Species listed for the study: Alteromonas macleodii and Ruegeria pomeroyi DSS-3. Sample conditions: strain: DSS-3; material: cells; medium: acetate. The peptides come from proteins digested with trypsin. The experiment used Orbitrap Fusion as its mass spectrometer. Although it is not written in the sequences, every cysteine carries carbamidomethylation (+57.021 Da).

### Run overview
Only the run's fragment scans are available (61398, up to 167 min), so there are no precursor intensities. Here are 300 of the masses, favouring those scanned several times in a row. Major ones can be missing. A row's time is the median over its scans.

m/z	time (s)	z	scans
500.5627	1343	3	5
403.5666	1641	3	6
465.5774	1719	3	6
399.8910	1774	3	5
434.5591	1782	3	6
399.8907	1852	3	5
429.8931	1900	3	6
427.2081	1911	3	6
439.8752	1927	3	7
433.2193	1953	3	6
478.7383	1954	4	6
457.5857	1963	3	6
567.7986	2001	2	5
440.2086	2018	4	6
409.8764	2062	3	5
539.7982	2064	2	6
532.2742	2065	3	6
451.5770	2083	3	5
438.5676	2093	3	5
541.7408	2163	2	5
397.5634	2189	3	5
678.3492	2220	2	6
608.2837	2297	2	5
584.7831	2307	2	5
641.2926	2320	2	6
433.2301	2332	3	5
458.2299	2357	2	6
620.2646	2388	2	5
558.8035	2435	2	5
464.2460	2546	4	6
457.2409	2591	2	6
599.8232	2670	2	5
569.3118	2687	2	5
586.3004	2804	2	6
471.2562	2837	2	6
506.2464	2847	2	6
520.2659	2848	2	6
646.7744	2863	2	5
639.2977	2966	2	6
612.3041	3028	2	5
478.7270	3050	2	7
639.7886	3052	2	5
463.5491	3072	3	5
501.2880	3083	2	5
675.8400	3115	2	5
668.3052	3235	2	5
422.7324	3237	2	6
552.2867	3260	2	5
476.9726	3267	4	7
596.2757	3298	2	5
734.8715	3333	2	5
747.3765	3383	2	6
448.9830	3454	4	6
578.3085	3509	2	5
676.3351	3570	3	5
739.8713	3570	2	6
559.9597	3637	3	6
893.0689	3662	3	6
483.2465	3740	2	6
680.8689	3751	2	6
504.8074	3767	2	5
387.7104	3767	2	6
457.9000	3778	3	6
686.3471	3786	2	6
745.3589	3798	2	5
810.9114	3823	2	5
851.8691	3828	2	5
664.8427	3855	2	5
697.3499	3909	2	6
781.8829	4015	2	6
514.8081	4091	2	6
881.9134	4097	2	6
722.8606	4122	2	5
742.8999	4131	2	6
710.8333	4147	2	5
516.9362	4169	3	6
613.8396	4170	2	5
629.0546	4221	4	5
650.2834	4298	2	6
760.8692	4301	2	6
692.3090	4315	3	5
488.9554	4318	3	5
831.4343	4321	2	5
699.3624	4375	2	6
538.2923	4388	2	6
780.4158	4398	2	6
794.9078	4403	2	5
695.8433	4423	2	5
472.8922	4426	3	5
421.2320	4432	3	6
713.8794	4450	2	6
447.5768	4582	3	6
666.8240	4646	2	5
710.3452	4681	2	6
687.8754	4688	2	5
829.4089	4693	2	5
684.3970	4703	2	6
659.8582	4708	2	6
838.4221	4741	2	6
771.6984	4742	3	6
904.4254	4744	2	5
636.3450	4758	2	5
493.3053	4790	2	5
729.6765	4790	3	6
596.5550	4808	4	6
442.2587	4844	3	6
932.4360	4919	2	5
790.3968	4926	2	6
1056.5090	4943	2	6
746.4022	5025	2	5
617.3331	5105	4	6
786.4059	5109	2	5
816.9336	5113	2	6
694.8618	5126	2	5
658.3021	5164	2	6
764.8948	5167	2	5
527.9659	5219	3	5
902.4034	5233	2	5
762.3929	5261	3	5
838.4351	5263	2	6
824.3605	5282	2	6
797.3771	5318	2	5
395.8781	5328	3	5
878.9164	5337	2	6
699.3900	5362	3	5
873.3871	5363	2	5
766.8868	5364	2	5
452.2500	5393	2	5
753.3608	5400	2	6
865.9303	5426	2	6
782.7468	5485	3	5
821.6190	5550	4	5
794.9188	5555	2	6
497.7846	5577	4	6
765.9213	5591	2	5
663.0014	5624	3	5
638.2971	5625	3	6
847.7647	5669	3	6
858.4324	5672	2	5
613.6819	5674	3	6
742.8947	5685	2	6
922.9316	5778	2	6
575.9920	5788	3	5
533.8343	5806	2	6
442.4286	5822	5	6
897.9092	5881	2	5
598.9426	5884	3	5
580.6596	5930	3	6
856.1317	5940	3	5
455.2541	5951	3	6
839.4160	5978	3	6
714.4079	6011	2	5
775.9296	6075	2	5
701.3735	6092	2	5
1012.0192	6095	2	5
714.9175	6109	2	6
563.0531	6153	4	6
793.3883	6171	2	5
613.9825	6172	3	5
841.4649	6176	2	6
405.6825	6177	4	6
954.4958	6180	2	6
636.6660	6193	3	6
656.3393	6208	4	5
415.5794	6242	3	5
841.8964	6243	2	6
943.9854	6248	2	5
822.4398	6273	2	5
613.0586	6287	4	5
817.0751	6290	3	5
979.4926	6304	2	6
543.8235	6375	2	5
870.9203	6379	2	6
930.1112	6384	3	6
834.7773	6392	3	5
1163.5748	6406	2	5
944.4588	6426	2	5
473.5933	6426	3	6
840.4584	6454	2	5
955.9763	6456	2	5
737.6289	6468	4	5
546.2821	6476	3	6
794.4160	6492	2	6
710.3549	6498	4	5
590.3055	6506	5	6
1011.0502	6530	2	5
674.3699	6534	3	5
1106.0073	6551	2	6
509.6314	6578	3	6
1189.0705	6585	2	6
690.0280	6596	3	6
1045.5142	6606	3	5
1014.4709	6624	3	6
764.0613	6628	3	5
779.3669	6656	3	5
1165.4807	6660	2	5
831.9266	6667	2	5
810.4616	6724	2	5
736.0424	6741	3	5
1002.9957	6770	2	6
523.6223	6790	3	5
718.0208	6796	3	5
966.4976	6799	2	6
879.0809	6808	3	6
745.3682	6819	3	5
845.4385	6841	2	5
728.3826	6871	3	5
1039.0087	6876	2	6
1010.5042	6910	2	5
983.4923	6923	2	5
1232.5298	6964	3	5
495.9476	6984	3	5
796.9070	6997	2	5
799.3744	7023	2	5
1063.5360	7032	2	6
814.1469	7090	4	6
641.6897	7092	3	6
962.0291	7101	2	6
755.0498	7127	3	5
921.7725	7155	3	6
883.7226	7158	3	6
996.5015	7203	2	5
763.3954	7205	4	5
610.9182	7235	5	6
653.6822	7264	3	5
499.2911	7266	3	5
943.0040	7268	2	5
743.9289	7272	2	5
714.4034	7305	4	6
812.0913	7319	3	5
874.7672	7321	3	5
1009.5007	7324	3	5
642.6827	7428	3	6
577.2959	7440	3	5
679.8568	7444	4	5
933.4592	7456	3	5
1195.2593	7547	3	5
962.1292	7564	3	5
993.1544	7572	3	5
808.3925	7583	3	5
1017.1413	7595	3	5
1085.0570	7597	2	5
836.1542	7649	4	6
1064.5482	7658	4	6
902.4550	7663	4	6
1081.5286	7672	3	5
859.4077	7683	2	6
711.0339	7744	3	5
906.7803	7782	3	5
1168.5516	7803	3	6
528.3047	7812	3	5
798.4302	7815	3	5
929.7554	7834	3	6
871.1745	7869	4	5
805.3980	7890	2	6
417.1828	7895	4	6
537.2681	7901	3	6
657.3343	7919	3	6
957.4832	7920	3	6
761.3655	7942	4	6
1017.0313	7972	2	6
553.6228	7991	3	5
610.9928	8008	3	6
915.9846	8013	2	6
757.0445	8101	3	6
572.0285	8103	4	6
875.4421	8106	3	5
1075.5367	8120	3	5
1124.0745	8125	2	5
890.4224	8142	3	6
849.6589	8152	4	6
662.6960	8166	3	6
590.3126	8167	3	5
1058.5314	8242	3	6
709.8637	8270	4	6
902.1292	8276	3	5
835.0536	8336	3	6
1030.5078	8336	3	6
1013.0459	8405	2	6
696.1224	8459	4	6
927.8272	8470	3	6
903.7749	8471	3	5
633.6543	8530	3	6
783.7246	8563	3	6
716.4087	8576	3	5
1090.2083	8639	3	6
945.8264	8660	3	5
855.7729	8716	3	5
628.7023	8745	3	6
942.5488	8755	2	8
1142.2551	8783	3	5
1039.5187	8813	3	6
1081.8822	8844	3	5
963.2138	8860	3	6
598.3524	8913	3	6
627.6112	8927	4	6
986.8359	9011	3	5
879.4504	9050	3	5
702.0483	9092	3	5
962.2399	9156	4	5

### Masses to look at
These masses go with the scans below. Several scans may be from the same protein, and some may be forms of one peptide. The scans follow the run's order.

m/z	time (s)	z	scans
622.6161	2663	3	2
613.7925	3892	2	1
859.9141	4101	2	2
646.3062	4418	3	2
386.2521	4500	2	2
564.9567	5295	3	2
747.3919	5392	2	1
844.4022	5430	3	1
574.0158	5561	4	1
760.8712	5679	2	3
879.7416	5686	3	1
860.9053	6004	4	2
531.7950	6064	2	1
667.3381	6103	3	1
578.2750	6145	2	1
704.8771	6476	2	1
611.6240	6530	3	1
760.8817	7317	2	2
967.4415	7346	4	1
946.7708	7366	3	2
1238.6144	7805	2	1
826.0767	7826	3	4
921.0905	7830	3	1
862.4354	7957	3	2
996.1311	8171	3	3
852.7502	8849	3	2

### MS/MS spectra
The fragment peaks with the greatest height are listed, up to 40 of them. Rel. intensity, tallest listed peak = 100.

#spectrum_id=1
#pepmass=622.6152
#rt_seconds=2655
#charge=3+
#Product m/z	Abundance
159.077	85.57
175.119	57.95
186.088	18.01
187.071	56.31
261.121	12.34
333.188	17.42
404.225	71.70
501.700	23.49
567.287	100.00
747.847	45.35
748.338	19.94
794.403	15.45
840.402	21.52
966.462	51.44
Assignment: DAGQNNDGKGDNLYAASR
Confidence: 90%
Protein: Quinoprotein ethanol dehydrogenase (SPO1508, Q5LTA6)
Fragment ions:
- 159.077: a2
- 175.119: y1
- 186.088: int. GQ
- 187.071: b2
- 333.188: y3
- 404.225: y4
- 567.287: y5
- 747.847: y14++
- 966.462: y9

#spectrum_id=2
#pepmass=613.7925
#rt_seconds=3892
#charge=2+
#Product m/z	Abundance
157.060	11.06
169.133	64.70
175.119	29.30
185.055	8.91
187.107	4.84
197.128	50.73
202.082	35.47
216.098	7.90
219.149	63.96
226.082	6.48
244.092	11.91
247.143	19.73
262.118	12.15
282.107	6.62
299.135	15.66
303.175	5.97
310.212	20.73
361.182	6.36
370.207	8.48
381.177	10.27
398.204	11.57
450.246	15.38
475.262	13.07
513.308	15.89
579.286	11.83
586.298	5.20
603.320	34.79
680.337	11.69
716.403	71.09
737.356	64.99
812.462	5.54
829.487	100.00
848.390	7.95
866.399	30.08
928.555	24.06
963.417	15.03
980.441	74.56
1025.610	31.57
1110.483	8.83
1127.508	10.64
Assignment: VFNEGTEFQR
Confidence: 99%
Protein: Metallo-beta-lactamase family protein (SPO1030, Q5LUM3)
Fragment ions:
- 175.119: y1
- 219.149: a2
- 247.143: b2
- 303.175: y2
- 361.182: b3
- 450.246: y3
- 579.286: y4
- 680.337: y5
- 737.356: y6
- 848.390: y7-H2O
- 866.399: y7
- 963.417: y8-NH3
- 980.441: y8
- 1110.483: y9-NH3
- 1127.508: y9
Probable co-eluting peptide: SNPVILQNSVR (2+, m/z 613.85): b2 202.082, b3 299.135, b4 398.204, y4 475.262, y5 603.320, y6 716.403, y7 829.487, y8 928.555, y9 1025.610

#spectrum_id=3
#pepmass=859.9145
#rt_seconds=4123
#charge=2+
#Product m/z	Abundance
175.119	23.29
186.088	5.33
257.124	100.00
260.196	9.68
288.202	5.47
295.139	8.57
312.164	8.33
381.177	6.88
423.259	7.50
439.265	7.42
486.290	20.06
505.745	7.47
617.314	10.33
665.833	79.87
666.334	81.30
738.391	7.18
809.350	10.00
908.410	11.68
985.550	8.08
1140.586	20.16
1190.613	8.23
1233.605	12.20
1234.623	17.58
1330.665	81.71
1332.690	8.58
Assignment: AGQMPPADEQGNVYLK isolated at M+1
Confidence: 90%
Protein: Metallo-beta-lactamase family protein (SPO1030, Q5LUM3)
Fragment ions:
- 186.088: int. GQ
- 257.124: b3
- 260.196: y2
- 381.177: int. PPAD
- 423.259: y3
- 665.833: y12++
- 666.334: y12++ M+1
- 1233.605: y11
- 1330.665: y12

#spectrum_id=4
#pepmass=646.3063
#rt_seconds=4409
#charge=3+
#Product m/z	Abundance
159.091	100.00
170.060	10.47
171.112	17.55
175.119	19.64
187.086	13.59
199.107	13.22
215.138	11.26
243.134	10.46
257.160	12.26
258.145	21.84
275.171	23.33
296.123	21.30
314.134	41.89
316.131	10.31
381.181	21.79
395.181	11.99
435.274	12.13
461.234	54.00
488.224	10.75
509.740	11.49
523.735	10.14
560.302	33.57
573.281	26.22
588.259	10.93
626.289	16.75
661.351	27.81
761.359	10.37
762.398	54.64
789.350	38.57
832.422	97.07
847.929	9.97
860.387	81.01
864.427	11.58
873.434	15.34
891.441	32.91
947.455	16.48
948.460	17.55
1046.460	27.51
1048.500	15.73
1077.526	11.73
Assignment: APGRDEYAWETTVGEQK
Confidence: 99%
Protein: Metallo-beta-lactamase family protein (SPO1030, Q5LUM3)
Fragment ions:
- 159.091: immonium W
- 257.160: y2-H2O
- 258.145: y2-NH3
- 275.171: y2
- 316.131: int. WE
- 395.181: b7++
- 461.234: y4
- 523.735: b9++
- 560.302: y5
- 588.259: b10++
- 626.289: b6
- 661.351: y6
- 761.359: a7
- 762.398: y7
- 789.350: b7
- 860.387: b8
- 873.434: y8-H2O
- 891.441: y8
- 1046.460: b9
- 1077.526: y9

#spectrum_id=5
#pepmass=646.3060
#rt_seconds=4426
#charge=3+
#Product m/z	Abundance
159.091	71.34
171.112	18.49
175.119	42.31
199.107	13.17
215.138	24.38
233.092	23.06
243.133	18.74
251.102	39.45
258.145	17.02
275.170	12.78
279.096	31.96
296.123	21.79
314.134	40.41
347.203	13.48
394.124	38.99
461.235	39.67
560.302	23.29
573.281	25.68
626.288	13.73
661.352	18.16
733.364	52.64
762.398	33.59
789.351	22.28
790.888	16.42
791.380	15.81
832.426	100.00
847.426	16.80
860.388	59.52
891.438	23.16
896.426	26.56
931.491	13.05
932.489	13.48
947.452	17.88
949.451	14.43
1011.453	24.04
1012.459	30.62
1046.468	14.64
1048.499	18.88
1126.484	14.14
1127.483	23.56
The same precursor as scan 4 and at about the same time. Recurring here: that scan's b8, b9, y2, y4, y5, y6, y7 and y8.
Assignment: APGRDEYAWETTVGEQK
Confidence: 99%
Protein: Metallo-beta-lactamase family protein (SPO1030, Q5LUM3)
Fragment ions:
- 159.091: immonium W
- 258.145: y2-NH3
- 275.170: y2
- 461.235: y4
- 560.302: y5
- 626.288: b6
- 661.352: y6
- 762.398: y7
- 789.351: b7
- 860.388: b8
- 891.438: y8
- 1046.468: b9
Probable co-eluting peptide: YDDYGQEMLR (2+, m/z 645.28): y1 175.119, b2 279.096, b3 394.124, y6 733.364, y7 896.426, y8 1011.453, y9 1126.484

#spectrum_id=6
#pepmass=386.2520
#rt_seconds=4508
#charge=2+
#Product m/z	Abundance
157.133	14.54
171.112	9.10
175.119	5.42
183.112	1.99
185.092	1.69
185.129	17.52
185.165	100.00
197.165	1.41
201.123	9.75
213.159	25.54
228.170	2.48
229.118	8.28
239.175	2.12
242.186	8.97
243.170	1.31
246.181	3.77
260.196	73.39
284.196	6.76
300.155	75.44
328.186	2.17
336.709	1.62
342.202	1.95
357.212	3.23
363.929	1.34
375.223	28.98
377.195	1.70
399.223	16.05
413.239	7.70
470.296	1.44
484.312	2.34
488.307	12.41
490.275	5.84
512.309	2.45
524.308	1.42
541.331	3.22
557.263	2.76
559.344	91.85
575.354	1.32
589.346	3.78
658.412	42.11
Assignment: IVALDLK
Confidence: 99%
Protein: Quinoprotein ethanol dehydrogenase (SPO1508, Q5LTA6)
Fragment ions:
- 157.133: int. AL-CO
- 171.112: int. VA
- 185.129: int. AL
- 185.165: a2
- 201.123: int. LD-CO
- 213.159: b2
- 229.118: int. LD
- 242.186: y2-H2O
- 243.170: y2-NH3
- 260.196: y2
- 284.196: b3
- 300.155: int. ALD
- 342.202: int. LDL
- 357.212: y3-H2O
- 375.223: y3
- 399.223: int. VALD
- 413.239: int. ALDL
- 470.296: y4-H2O
- 484.312: a5
- 488.307: y4
- 512.309: b5
- 541.331: y5-H2O
- 559.344: y5
- 658.412: y6

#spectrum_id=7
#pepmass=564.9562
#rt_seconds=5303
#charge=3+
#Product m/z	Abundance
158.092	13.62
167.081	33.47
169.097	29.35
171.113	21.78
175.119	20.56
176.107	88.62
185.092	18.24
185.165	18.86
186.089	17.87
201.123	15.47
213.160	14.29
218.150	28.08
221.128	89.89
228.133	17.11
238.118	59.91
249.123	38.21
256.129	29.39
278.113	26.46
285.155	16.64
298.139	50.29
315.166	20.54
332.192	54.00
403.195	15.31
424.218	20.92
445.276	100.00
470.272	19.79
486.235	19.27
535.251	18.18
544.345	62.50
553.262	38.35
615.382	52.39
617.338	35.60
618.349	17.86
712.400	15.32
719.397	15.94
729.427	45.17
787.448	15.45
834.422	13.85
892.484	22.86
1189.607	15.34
Assignment: FTPSAPAEYNAVLNAK
Confidence: 99%
Protein: Probable sugar-binding periplasmic protein (SPO1839, Q5LSC9)
Fragment ions:
- 158.092: int. NA-CO
- 167.081: int. PS-H2O
- 169.097: int. AP
- 171.113: int. AV
- 185.092: int. PS
- 185.165: int. VL-CO
- 186.089: int. NA
- 201.123: y2-NH3
- 213.160: int. VL
- 218.150: y2
- 221.128: a2
- 228.133: int. LN
- 238.118: int. PSA-H2O
- 249.123: b2
- 256.129: int. PSA
- 278.113: int. YN
- 285.155: int. NAV
- 298.139: int. PAE
- 315.166: y3-NH3
- 332.192: y3
- 424.218: int. PSAPA
- 445.276: y4
- 486.235: b5-H2O
- 544.345: y5
- 553.262: int. PSAPAE
- 615.382: y6
- 712.400: y7-NH3
- 729.427: y7
- 892.484: y8

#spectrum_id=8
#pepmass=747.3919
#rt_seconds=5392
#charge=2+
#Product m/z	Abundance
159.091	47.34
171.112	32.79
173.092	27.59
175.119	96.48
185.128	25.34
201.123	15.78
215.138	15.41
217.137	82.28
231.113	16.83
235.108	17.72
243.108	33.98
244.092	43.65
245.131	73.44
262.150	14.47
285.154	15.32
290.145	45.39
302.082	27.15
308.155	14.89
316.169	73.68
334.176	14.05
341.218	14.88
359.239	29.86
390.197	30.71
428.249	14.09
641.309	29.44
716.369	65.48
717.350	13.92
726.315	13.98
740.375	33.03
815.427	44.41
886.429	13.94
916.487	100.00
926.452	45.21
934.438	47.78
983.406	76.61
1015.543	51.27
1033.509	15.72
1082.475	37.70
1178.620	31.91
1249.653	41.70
Assignment: MIAYVTVGANDIAR
Confidence: 99%
Protein: VOC domain-containing protein (SPO2373, Q5LQW0)
Fragment ions:
- 175.119: y1
- 185.128: int. IA
- 201.123: int. VT
- 217.137: a2
- 235.108: int. AY
- 243.108: int. GAN
- 245.131: b2
- 316.169: b3
- 334.176: int. AYV
- 359.239: y3
- 716.369: y7
- 815.427: y8
- 916.487: y9
- 1015.543: y10
- 1178.620: y11
- 1249.653: y12

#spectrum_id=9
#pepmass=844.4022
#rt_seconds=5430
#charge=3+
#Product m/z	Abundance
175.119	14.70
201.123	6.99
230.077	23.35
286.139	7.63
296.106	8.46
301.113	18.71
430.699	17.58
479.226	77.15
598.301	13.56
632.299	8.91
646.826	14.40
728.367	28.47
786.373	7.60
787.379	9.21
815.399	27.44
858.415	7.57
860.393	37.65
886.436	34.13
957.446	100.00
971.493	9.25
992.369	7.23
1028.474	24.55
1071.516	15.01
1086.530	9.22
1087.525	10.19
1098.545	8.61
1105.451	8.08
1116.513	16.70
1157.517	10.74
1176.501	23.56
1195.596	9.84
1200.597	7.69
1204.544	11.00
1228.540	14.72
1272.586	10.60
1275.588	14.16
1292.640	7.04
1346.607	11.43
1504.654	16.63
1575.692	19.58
Assignment: CYISDHTDIAIGLNAASPNAEAAR isolated at M+1
Confidence: 90%
Protein: Probable sugar-binding periplasmic protein (SPO1839, Q5LSC9)
Fragment ions:
- 175.119: y1
- 296.106: a2
- 728.367: y7
- 787.379: b14++
- 815.399: y8
- 858.415: b16++
- 886.436: y9
- 992.369: b8
- 1071.516: y11
- 1105.451: b9
- 1176.501: b10
- 1346.607: b12

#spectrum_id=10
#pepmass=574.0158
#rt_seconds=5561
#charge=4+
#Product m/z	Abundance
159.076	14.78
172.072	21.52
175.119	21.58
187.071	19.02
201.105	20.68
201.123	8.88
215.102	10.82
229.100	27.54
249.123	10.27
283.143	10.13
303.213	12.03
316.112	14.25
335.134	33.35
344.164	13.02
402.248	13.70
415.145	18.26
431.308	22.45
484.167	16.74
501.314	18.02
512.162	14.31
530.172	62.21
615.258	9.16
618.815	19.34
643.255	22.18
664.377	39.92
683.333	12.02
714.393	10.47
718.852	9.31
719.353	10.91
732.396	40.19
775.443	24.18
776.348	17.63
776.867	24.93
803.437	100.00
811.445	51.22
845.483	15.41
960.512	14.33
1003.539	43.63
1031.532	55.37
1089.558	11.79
Assignment: no confident match

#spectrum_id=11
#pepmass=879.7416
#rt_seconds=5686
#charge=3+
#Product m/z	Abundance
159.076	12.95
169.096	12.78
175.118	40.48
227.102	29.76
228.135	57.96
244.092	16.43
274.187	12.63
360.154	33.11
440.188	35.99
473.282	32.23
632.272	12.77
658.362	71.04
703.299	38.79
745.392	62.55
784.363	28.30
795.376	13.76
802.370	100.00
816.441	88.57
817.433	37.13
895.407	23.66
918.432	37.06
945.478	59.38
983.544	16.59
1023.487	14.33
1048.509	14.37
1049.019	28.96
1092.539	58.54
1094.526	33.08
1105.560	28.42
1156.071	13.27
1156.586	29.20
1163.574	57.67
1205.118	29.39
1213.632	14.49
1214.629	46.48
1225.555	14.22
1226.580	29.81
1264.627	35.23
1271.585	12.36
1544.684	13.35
Assignment: SPFDGGAAVPGN(+0.98)GNMTAFEASGQAQVR
Confidence: 65%
Lower-ranked matches: SPFDGGAAVPGNGNMTAFEASGQAQVR isolated at M+1, 20%; another sequence or form, 15%
The extra dalton could be deamidation or an isotope peak.
Protein: VOC domain-containing protein (SPO2373, Q5LQW0)
Fragment ions for the first candidate:
- 159.076: int. AS
- 175.118: y1
- 228.135: int. QV
- 274.187: y2
- 360.154: int. PFD
- 473.282: y4
- 632.272: b7
- 658.362: y6
- 703.299: b8
- 745.392: y7
- 784.363: b9-H2O
- 802.370: b9
- 816.441: y8
- 945.478: y9
- 1092.539: y10
- 1163.574: y11
- 1264.627: y12

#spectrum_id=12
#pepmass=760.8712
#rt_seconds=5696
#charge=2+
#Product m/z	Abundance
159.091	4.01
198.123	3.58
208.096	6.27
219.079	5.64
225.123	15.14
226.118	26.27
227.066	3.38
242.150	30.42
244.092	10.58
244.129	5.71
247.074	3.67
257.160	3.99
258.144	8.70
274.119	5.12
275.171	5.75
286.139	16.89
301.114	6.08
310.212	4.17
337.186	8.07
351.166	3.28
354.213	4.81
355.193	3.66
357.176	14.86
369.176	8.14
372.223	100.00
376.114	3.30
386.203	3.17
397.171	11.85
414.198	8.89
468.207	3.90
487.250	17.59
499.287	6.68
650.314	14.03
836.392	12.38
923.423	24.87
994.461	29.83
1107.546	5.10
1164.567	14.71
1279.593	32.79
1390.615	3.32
Assignment: LQDGLASWYDPQK
Confidence: 99%
Protein: Probable sugar-binding periplasmic protein (SPO1839, Q5LSC9)
Fragment ions:
- 159.091: immonium W
- 198.123: int. PQ-CO
- 225.123: b2-NH3
- 226.118: int. PQ
- 242.150: b2
- 244.092: int. QD
- 257.160: y2-H2O
- 258.144: y2-NH3
- 274.119: int. SW
- 275.171: y2
- 286.139: int. DGL
- 301.114: int. QDG
- 354.213: y3-H2O
- 355.193: y3-NH3
- 357.176: b3
- 372.223: y3
- 386.203: a4
- 397.171: b4-NH3
- 414.198: b4
- 487.250: y4
- 650.314: y5
- 836.392: y6
- 923.423: y7
- 994.461: y8
- 1107.546: y9
- 1164.567: y10
- 1279.593: y11
- 1390.615: y12-NH3

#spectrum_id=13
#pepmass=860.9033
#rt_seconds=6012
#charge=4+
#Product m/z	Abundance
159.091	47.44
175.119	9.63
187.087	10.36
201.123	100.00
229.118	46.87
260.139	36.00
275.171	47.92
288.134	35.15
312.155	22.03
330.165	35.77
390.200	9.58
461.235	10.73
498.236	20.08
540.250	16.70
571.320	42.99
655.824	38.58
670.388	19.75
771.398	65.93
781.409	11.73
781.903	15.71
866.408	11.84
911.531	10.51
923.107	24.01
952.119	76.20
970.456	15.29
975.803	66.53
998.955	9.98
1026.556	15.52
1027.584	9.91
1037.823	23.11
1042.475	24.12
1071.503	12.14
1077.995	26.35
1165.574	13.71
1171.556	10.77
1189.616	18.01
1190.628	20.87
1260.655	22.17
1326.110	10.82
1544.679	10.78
Assignment: DITWASGLDENGRPIFNEDNRPGDPAAAADGAK
Confidence: 90%
Protein: Quinoprotein ethanol dehydrogenase (SPO1508, Q5LTA6)
Fragment ions:
- 159.091: immonium W
- 187.087: y4-NH3++
- 201.123: a2
- 229.118: b2
- 260.139: int. TW-CO
- 275.171: y3
- 288.134: int. TW
- 312.155: b3-H2O
- 330.165: b3
- 390.200: y4
- 461.235: y5
- 498.236: b4-H2O
- 655.824: y14++
- 771.398: y9
- 866.408: y25+++
- 923.107: b25+++
- 952.119: y28+++
- 970.456: b27+++
- 975.803: y29+++
- 1037.823: y30+++
- 1071.503: y31+++
Probable co-eluting peptide: TGPGFAYDQIVPAVER (2+, m/z 860.44): y1 175.119, y5 571.320, y6 670.388, y8 911.531, y9 1026.556, y10 1189.616, y11 1260.655

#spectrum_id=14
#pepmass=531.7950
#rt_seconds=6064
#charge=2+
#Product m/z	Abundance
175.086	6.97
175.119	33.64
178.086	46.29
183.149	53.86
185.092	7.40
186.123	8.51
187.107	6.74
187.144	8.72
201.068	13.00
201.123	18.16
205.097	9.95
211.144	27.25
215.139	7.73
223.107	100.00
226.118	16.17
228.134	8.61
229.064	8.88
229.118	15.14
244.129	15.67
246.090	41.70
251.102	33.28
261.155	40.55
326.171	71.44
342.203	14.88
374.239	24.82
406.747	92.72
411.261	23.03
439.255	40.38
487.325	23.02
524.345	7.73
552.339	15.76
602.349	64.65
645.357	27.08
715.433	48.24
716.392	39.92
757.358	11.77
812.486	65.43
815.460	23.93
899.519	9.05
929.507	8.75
Assignment: YSPLDILNK
Confidence: 99%
Protein: Quinoprotein ethanol dehydrogenase (SPO1508, Q5LTA6)
Fragment ions:
- 183.149: int. PL-CO
- 185.092: int. SP
- 201.123: int. LD-CO
- 211.144: int. PL
- 223.107: a2
- 228.134: int. LN
- 229.118: int. LD
- 244.129: y2-NH3
- 251.102: b2
- 261.155: y2
- 326.171: int. PLD
- 342.203: int. LDI
- 374.239: y3
- 406.747: y7++
- 439.255: int. PLDI
- 487.325: y4
- 552.339: int. PLDIL
- 602.349: y5
- 715.433: y6
- 812.486: y7
- 899.519: y8
Probable co-eluting peptide: MNVADLLER (2+, m/z 530.78): y1 175.119, b2 246.090, y5 645.357, y6 716.392, y7 815.460, y8 929.507

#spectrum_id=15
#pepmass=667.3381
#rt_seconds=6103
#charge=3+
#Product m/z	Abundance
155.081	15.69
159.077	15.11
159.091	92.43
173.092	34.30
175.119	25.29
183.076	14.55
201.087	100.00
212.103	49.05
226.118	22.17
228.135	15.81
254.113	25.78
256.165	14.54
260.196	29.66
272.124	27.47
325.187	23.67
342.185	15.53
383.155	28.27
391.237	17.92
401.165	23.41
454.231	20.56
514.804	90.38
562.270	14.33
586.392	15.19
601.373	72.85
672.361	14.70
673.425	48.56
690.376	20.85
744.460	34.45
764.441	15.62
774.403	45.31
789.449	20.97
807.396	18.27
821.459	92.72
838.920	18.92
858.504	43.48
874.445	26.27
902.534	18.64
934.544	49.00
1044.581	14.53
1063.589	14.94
Assignment: GTPNLENETWNASVQVIK
Confidence: 90%
Protein: Probable sugar-binding periplasmic protein (SPO1839, Q5LSC9)
Fragment ions:
- 159.077: b2
- 159.091: immonium W
- 228.135: a3
- 260.196: y2
- 325.187: int. PNL
- 454.231: int. PNLE
- 586.392: y5
- 673.425: y6
- 744.460: y7
- 858.504: y8
- 1044.581: y9
Probable co-eluting peptide: EAAEIGYPLMLK (2+, m/z 667.85): b2 201.087, b3 272.124, y3 391.237, b4 401.165, y5 601.373, y6 764.441, y7 821.459, y8 934.544, y9 1063.589

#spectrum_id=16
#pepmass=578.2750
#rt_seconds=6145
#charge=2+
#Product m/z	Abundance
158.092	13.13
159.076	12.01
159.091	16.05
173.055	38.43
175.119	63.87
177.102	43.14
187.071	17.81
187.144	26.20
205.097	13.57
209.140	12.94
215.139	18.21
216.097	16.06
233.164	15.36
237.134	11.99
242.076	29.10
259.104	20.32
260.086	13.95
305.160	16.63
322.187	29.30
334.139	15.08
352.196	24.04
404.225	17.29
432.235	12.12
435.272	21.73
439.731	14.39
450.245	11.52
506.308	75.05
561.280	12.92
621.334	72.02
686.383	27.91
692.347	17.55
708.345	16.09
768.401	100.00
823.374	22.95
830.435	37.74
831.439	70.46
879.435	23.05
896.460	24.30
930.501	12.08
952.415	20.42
Assignment: DGSQFDALFR
Confidence: 99%
Protein: Metallo-beta-lactamase family protein (SPO1030, Q5LUM3)
Fragment ions:
- 158.092: y1-NH3
- 159.076: int. DA-CO
- 173.055: b2
- 175.119: y1
- 187.071: int. DA
- 216.097: int. SQ
- 242.076: b3-H2O
- 260.086: b3
- 305.160: y2-NH3
- 322.187: y2
- 334.139: int. FDA
- 435.272: y3
- 439.731: y7-H2O++
- 506.308: y4
- 621.334: y5
- 768.401: y6
- 879.435: y7-NH3
- 896.460: y7

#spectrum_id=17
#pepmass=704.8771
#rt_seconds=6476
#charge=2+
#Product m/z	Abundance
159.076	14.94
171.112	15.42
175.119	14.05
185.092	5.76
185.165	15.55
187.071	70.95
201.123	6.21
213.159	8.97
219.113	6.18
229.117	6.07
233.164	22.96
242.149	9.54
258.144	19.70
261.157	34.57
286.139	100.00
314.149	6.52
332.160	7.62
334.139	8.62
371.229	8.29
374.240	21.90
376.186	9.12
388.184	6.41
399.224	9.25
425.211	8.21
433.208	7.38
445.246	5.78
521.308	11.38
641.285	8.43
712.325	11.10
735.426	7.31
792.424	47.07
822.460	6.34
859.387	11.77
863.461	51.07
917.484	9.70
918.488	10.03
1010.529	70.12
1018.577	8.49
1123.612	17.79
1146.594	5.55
Assignment: GEVIFASPSFLGGK
Confidence: 99%
Protein: Quinoprotein ethanol dehydrogenase (SPO1508, Q5LTA6)
Fragment ions:
- 159.076: a2
- 171.112: int. LG
- 185.092: int. SP
- 185.165: int. VI-CO
- 187.071: b2
- 201.123: int. EV-CO
- 213.159: int. VI
- 219.113: int. FA
- 229.117: int. EV
- 258.144: a3
- 261.157: y3
- 286.139: b3
- 314.149: int. PSF-H2O
- 332.160: int. PSF
- 371.229: a4
- 374.240: y4
- 399.224: b4
- 445.246: int. PSFL
- 521.308: y5
- 792.424: y8
- 863.461: y9
- 1010.529: y10
- 1123.612: y11
Probable co-eluting peptide: GALCGTMPADQFFATDSYR (3+, m/z 703.31): y1 175.119, b3 242.149, y3 425.211, y5 641.285, y6 712.325, y7 859.387

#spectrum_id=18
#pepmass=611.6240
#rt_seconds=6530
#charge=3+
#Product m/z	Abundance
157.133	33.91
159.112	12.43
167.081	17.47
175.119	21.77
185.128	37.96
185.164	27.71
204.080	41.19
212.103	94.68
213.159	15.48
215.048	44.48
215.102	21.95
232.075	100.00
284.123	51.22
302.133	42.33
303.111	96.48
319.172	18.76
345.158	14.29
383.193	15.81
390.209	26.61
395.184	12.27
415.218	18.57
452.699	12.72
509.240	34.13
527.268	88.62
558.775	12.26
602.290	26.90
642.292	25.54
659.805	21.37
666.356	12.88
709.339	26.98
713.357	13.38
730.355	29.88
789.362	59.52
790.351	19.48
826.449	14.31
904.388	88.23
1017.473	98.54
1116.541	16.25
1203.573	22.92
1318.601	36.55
Assignment: ACAIVDSVLDFDHASGR
Confidence: 99%
Protein: Metallo-beta-lactamase family protein (SPO1030, Q5LUM3)
Fragment ions:
- 157.133: int. AI-CO
- 175.119: y1
- 185.128: int. AI
- 185.164: int. IV-CO
- 204.080: a2
- 213.159: int. IV
- 215.102: int. VD
- 232.075: b2
- 284.123: int. VDS-H2O
- 302.133: int. VDS
- 303.111: b3
- 319.172: y3
- 345.158: int. CAI
- 390.209: y4
- 395.184: y7++
- 415.218: int. IVDS
- 452.699: y8++
- 509.240: y9++
- 527.268: y5
- 558.775: y10++
- 602.290: y11++
- 642.292: y6
- 659.805: y12++
- 709.339: y13++
- 789.362: y7
- 904.388: y8
- 1017.473: y9
- 1116.541: y10
- 1203.573: y11
- 1318.601: y12

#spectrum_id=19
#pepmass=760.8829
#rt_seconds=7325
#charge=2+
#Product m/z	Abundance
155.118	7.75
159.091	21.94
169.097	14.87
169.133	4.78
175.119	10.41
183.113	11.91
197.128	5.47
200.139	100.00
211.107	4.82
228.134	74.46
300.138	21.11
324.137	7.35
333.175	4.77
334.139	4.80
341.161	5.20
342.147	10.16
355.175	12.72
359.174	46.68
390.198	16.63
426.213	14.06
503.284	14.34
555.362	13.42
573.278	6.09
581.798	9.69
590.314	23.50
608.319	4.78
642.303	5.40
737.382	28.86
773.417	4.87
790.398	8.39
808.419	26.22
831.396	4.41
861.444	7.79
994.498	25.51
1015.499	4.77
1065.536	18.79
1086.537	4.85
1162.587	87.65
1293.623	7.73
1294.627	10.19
Assignment: NLMPAWAFSLGGEK
Confidence: 99%
Protein: Quinoprotein ethanol dehydrogenase (SPO1508, Q5LTA6)
Fragment ions:
- 159.091: immonium W
- 169.097: int. PA
- 200.139: a2
- 211.107: b2-NH3
- 228.134: b2
- 300.138: int. MPA
- 333.175: y3
- 341.161: b3-H2O
- 342.147: b3-NH3
- 355.175: int. PAW
- 359.174: b3
- 390.198: y4
- 426.213: int. PAWA
- 503.284: y5
- 573.278: int. PAWAF
- 581.798: y11++
- 590.314: y6
- 737.382: y7
- 808.419: y8
- 994.498: y9
- 1065.536: y10
- 1162.587: y11
- 1293.623: y12
- 1294.627: y12 M+1

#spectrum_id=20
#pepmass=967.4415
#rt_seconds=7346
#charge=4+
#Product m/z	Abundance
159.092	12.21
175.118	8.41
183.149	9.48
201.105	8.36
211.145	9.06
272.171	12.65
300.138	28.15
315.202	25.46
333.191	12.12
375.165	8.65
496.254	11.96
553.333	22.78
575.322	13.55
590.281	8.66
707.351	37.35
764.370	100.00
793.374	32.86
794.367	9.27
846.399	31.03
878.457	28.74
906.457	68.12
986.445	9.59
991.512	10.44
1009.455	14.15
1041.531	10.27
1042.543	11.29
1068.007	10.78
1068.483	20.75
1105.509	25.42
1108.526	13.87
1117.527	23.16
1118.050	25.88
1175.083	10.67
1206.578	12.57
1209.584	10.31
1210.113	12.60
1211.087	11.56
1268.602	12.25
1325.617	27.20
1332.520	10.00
Assignment: IKEDGSYIPMAMGTNDQWEAATMGYNNIGPNYWK isolated at M+1
Confidence: 85%
Lower-ranked matches: another sequence or form, 15%
Protein: Probable sugar-binding periplasmic protein (SPO1839, Q5LSC9)
Fragment ions:
- 159.092: immonium W
- 183.149: int. IP-CO
- 211.145: int. IP
- 300.138: int. PMA
- 333.191: y2
- 375.165: int. PNY
- 496.254: y3
- 707.351: y5
- 764.370: y6
- 793.374: b7
- 878.457: a8
- 906.457: b8
- 991.512: y8
- 1117.527: b10-NH3
- 1268.602: y10
- 1325.617: y11

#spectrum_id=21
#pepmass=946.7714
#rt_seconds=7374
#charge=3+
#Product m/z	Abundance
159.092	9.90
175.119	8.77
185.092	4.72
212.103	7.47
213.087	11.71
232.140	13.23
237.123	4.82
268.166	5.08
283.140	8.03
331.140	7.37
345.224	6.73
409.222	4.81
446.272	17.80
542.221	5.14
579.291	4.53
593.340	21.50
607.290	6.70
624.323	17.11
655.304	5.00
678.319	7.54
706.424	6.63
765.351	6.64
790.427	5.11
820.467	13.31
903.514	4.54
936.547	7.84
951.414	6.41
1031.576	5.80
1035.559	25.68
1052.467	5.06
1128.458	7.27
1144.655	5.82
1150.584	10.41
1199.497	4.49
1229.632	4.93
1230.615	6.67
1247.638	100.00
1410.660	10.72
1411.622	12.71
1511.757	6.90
Assignment: WGSYLGDGYEAQTYPDSQNLFTLGR
Confidence: 99%
Protein: Probable sugar-binding periplasmic protein (SPO1839, Q5LSC9)
Fragment ions:
- 159.092: immonium W
- 175.119: y1
- 185.092: int. PD-CO
- 213.087: int. PD
- 232.140: y2
- 331.140: b3
- 345.224: y3
- 446.272: y4
- 542.221: int. PDSQN
- 579.291: a5
- 593.340: y5
- 607.290: b5
- 624.323: y11++
- 655.304: int. PDSQNL
- 706.424: y6
- 820.467: y7
- 1035.559: y9
- 1128.458: b10
- 1150.584: y10
- 1199.497: b11
- 1229.632: y11-H2O
- 1230.615: y11-NH3
- 1247.638: y11
- 1511.757: y13

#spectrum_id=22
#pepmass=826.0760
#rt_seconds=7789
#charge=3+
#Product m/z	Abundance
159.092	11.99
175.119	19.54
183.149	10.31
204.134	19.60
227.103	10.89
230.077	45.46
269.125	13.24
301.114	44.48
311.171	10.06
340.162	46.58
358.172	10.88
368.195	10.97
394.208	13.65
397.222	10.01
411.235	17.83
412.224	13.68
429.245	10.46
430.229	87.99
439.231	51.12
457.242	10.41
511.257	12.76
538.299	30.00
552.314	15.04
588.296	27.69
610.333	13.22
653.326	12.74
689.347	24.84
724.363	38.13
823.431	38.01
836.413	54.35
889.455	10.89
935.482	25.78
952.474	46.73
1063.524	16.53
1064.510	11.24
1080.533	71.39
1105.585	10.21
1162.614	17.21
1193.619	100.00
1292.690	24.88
Assignment: NDAPLWGGVMTTAGGLVFTGTPEGK
Confidence: 90%
Protein: Quinoprotein ethanol dehydrogenase (SPO1508, Q5LTA6)
Fragment ions:
- 159.092: immonium W
- 204.134: y2
- 230.077: b2
- 301.114: b3
- 397.222: int. PLW
- 430.229: y4
- 588.296: y6
- 610.333: int. PLWGGV
- 689.347: y7
- 836.413: y8
- 935.482: y9
- 1105.585: y11
- 1162.614: y12

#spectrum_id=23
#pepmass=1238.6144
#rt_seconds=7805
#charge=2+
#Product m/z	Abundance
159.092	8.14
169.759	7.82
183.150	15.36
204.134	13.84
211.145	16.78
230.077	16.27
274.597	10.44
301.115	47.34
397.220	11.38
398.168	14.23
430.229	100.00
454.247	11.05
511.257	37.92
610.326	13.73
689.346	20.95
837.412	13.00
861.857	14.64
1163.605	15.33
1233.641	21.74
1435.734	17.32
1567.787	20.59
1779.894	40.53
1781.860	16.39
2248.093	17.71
The same neutral mass as scan 22, at another charge and at about the same time. The peaks in common include scan 22's b2, b3, y2, y4 and y7.
Assignment: NDAPLWGGVMTTAGGLVFTGTPEGK
Confidence: 90%
Protein: Quinoprotein ethanol dehydrogenase (SPO1508, Q5LTA6)
Fragment ions:
- 159.092: immonium W
- 183.150: int. PL-CO
- 204.134: y2
- 211.145: int. PL
- 230.077: b2
- 301.115: b3
- 397.220: int. PLW
- 398.168: b4
- 430.229: y4
- 454.247: int. PLWG
- 511.257: b5
- 689.346: y7
- 1233.641: y13
- 1435.734: y15
- 1779.894: y19

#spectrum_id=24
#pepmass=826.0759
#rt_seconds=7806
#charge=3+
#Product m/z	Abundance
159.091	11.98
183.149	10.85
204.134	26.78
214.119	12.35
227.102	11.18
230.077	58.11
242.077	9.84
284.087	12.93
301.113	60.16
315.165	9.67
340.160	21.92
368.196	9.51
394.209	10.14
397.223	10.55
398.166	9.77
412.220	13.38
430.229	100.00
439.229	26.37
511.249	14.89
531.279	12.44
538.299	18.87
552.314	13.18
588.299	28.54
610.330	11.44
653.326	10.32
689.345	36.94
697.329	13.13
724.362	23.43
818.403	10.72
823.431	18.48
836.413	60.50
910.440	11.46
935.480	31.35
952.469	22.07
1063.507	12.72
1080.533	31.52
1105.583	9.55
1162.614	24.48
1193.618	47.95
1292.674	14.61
Same precursor as scan 22 and at about the same time. Recurring here: scan 22's y2, y4, y6, y7, y8, y9, y11 and y12.
Assignment: NDAPLWGGVMTTAGGLVFTGTPEGK
Confidence: 99%
Protein: Quinoprotein ethanol dehydrogenase (SPO1508, Q5LTA6)
Fragment ions:
- 159.091: immonium W
- 204.134: y2
- 214.119: int. GGV
- 227.102: int. PE
- 230.077: b2
- 284.087: b3-NH3
- 301.113: b3
- 315.165: y3-H2O
- 397.223: int. PLW
- 398.166: b4
- 412.220: y4-H2O
- 430.229: y4
- 511.249: b5
- 531.279: y5
- 588.299: y6
- 610.330: int. PLWGGV
- 689.345: y7
- 697.329: b6
- 818.403: y8-H2O
- 836.413: y8
- 910.440: b9
- 935.480: y9
- 1105.583: y11
- 1162.614: y12

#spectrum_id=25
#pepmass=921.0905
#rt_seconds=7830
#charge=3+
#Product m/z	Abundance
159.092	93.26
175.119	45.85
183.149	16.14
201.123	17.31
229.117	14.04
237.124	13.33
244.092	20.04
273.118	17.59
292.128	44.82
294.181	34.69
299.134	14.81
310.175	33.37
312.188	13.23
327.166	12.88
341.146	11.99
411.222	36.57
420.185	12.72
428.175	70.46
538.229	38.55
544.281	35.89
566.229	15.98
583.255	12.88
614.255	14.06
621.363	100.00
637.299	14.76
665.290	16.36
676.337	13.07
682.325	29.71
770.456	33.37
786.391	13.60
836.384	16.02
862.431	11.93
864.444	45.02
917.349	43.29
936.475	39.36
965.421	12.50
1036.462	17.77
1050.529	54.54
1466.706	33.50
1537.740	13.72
Assignment: TGNFYVPSNEWGMDIWNEPITYK
Confidence: 90%
Protein: Quinoprotein ethanol dehydrogenase (SPO1508, Q5LTA6)
Fragment ions:
- 159.092: immonium W
- 201.123: int. DI-CO
- 229.117: int. DI
- 244.092: int. NE
- 273.118: b3
- 299.134: int. PSN
- 310.175: y2
- 341.146: int. NEP
- 411.222: y3
- 420.185: b4
- 428.175: int. PSNE
- 566.229: b5-NH3
- 583.255: b5
- 614.255: int. PSNEW
- 621.363: y5
- 665.290: b6-NH3
- 682.325: b6
- 864.444: y7
- 1050.529: y8
- 1466.706: y12

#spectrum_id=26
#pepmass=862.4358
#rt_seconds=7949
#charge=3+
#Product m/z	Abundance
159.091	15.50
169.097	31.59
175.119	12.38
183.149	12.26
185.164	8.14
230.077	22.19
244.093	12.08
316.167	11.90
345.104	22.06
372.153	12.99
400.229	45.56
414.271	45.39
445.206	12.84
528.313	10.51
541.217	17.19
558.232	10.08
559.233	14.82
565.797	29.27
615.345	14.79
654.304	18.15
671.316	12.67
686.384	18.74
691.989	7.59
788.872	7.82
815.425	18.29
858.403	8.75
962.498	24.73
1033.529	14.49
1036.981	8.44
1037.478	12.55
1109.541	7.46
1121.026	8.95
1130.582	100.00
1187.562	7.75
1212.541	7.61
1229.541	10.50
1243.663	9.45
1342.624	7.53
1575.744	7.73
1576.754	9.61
Assignment: NDDLTLWQDQIIPAFEASNPGIK
Confidence: 99%
Protein: Probable sugar-binding periplasmic protein (SPO1839, Q5LSC9)
Fragment ions:
- 159.091: immonium W
- 169.097: int. PA
- 230.077: b2
- 244.093: int. QD
- 316.167: int. PAF
- 345.104: b3
- 372.153: int. QDQ
- 414.271: y4
- 445.206: int. PAFE
- 528.313: y5
- 558.232: int. WQDQ
- 559.233: b5
- 565.797: y11++
- 615.345: y6
- 654.304: b6-H2O
- 686.384: y7
- 815.425: y8
- 858.403: b7
- 962.498: y9
- 1033.529: y10
- 1130.582: y11
- 1229.541: b10
- 1243.663: y12
- 1342.624: b11

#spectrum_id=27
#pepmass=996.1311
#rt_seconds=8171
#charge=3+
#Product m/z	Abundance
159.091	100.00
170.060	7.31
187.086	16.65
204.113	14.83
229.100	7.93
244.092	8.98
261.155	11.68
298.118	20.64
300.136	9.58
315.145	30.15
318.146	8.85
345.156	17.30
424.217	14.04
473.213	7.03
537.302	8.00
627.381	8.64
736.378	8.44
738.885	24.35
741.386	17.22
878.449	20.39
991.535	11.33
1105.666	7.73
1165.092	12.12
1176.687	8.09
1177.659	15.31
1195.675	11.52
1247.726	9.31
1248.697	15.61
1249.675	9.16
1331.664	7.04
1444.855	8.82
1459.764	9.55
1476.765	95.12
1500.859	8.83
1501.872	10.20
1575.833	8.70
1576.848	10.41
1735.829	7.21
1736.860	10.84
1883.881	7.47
Assignment: SAWQTDDGAATFCVPMASVIHGFIYNK
Confidence: 90%
Protein: Probable sugar-binding periplasmic protein (SPO1839, Q5LSC9)
Fragment ions:
- 159.091: immonium W
- 229.100: int. PM
- 244.092: int. DGA
- 261.155: y2
- 300.136: int. PMA
- 315.145: int. WQ
- 345.156: b3
- 424.217: y3
- 473.213: b4
- 537.302: y4
- 738.885: y13++
- 741.386: y6
- 878.449: y7
- 991.535: y8
- 1476.765: y13
- 1575.833: y14
- 1576.848: y14 M+1

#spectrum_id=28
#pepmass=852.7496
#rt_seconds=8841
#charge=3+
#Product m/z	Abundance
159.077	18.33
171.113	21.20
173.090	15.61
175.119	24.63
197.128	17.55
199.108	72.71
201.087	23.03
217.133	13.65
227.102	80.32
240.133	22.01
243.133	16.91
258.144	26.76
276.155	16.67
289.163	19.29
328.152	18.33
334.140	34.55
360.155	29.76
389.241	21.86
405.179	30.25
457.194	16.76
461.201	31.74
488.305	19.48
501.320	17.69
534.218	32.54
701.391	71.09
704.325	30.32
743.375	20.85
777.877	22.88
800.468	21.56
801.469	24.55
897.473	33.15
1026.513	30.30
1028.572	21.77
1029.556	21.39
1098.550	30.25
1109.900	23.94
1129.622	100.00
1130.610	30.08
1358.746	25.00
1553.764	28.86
Assignment: DAFAELGLSVPETEAEFFDVLEK
Confidence: 90%
Protein: Probable sugar-binding periplasmic protein (SPO1839, Q5LSC9)
Fragment ions:
- 159.077: a2
- 258.144: y2-H2O
- 276.155: y2
- 328.152: int. PET
- 334.140: b3
- 389.241: y3
- 405.179: b4
- 457.194: int. PETE
- 488.305: y4
- 534.218: b5
- 704.325: b7
- 897.473: y7
- 1026.513: y8
- 1553.764: y13
Probable co-eluting peptide: TPFDLTDLVAELVNR (2+, m/z 851.96): y1 175.119, b2 199.108, y2 289.163, b4 461.201, y6 701.391, y7 800.468, y9 1028.572, y10 1129.622

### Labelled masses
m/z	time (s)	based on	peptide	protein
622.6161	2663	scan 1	DAGQNNDGKGDNLYAASR	Quinoprotein ethanol dehydrogenase (Q5LTA6)
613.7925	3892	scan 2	VFNEGTEFQR	Metallo-beta-lactamase family protein (Q5LUM3)
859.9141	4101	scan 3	AGQMPPADEQGNVYLK isolated at M+1	Metallo-beta-lactamase family protein (Q5LUM3)
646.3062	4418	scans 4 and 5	APGRDEYAWETTVGEQK	Metallo-beta-lactamase family protein (Q5LUM3)
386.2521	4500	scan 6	IVALDLK	Quinoprotein ethanol dehydrogenase (Q5LTA6)
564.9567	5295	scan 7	FTPSAPAEYNAVLNAK	Probable sugar-binding periplasmic protein (Q5LSC9)
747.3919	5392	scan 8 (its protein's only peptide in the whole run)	MIAYVTVGANDIAR	VOC domain-containing protein (Q5LQW0) (rests on one peptide)
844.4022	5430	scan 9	CYISDHTDIAIGLNAASPNAEAAR isolated at M+1	Probable sugar-binding periplasmic protein (Q5LSC9)
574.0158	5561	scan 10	unknown	-
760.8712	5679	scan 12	LQDGLASWYDPQK	Probable sugar-binding periplasmic protein (Q5LSC9)
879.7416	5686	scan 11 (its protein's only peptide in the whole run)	SPFDGGAAVPGN(+0.98)GNMTAFEASGQAQVR (uncertain)	VOC domain-containing protein (Q5LQW0) (rests on one peptide)
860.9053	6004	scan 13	DITWASGLDENGRPIFNEDNRPGDPAAAADGAK	Quinoprotein ethanol dehydrogenase (Q5LTA6)
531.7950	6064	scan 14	YSPLDILNK	Quinoprotein ethanol dehydrogenase (Q5LTA6)
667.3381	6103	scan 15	GTPNLENETWNASVQVIK	Probable sugar-binding periplasmic protein (Q5LSC9)
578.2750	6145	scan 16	DGSQFDALFR	Metallo-beta-lactamase family protein (Q5LUM3)
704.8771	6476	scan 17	GEVIFASPSFLGGK	Quinoprotein ethanol dehydrogenase (Q5LTA6)
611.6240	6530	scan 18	ACAIVDSVLDFDHASGR	Metallo-beta-lactamase family protein (Q5LUM3)
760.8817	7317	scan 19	NLMPAWAFSLGGEK	Quinoprotein ethanol dehydrogenase (Q5LTA6)
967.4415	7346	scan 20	IKEDGSYIPMAMGTNDQWEAATMGYNNIGPNYWK isolated at M+1	Probable sugar-binding periplasmic protein (Q5LSC9)
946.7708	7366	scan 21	WGSYLGDGYEAQTYPDSQNLFTLGR	Probable sugar-binding periplasmic protein (Q5LSC9)
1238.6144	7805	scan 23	NDAPLWGGVMTTAGGLVFTGTPEGK	Quinoprotein ethanol dehydrogenase (Q5LTA6)
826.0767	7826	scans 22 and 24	NDAPLWGGVMTTAGGLVFTGTPEGK	Quinoprotein ethanol dehydrogenase (Q5LTA6)
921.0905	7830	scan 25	TGNFYVPSNEWGMDIWNEPITYK	Quinoprotein ethanol dehydrogenase (Q5LTA6)
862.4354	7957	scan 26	NDDLTLWQDQIIPAFEASNPGIK	Probable sugar-binding periplasmic protein (Q5LSC9)
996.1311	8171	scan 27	SAWQTDDGAATFCVPMASVIHGFIYNK	Probable sugar-binding periplasmic protein (Q5LSC9)
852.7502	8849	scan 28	DAFAELGLSVPETEAEFFDVLEK	Probable sugar-binding periplasmic protein (Q5LSC9)

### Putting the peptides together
- Scans 1, 6, 13, 14, 17, 19, 22, 23, 24 and 25: 8 peptides of Quinoprotein ethanol dehydrogenase (SPO1508, Q5LTA6). These scans cover residues 68-76, 81-94, 167-173, 298-315, 385-431, 442-464 and 503-527 of its 606 residues.
- Scans 2, 3, 4, 5, 16 and 18: 5 peptides of Metallo-beta-lactamase family protein (SPO1030, Q5LUM3). These scans cover residues 45-61, 124-143, 226-242 and 284-299 of its 305 residues.
- Scans 7, 9, 12, 15, 20, 21, 26, 27 and 28: 9 peptides of Probable sugar-binding periplasmic protein (SPO1839, Q5LSC9). These scans cover residues 33-55, 58-73, 118-201, 231-255, 291-314, 375-392 and 404-416 of its 416 residues.
- Scans 8 and 11: 2 peptides of VOC domain-containing protein (SPO2373, Q5LQW0). These scans cover residues 1-14 and 58-84 of its 138 residues.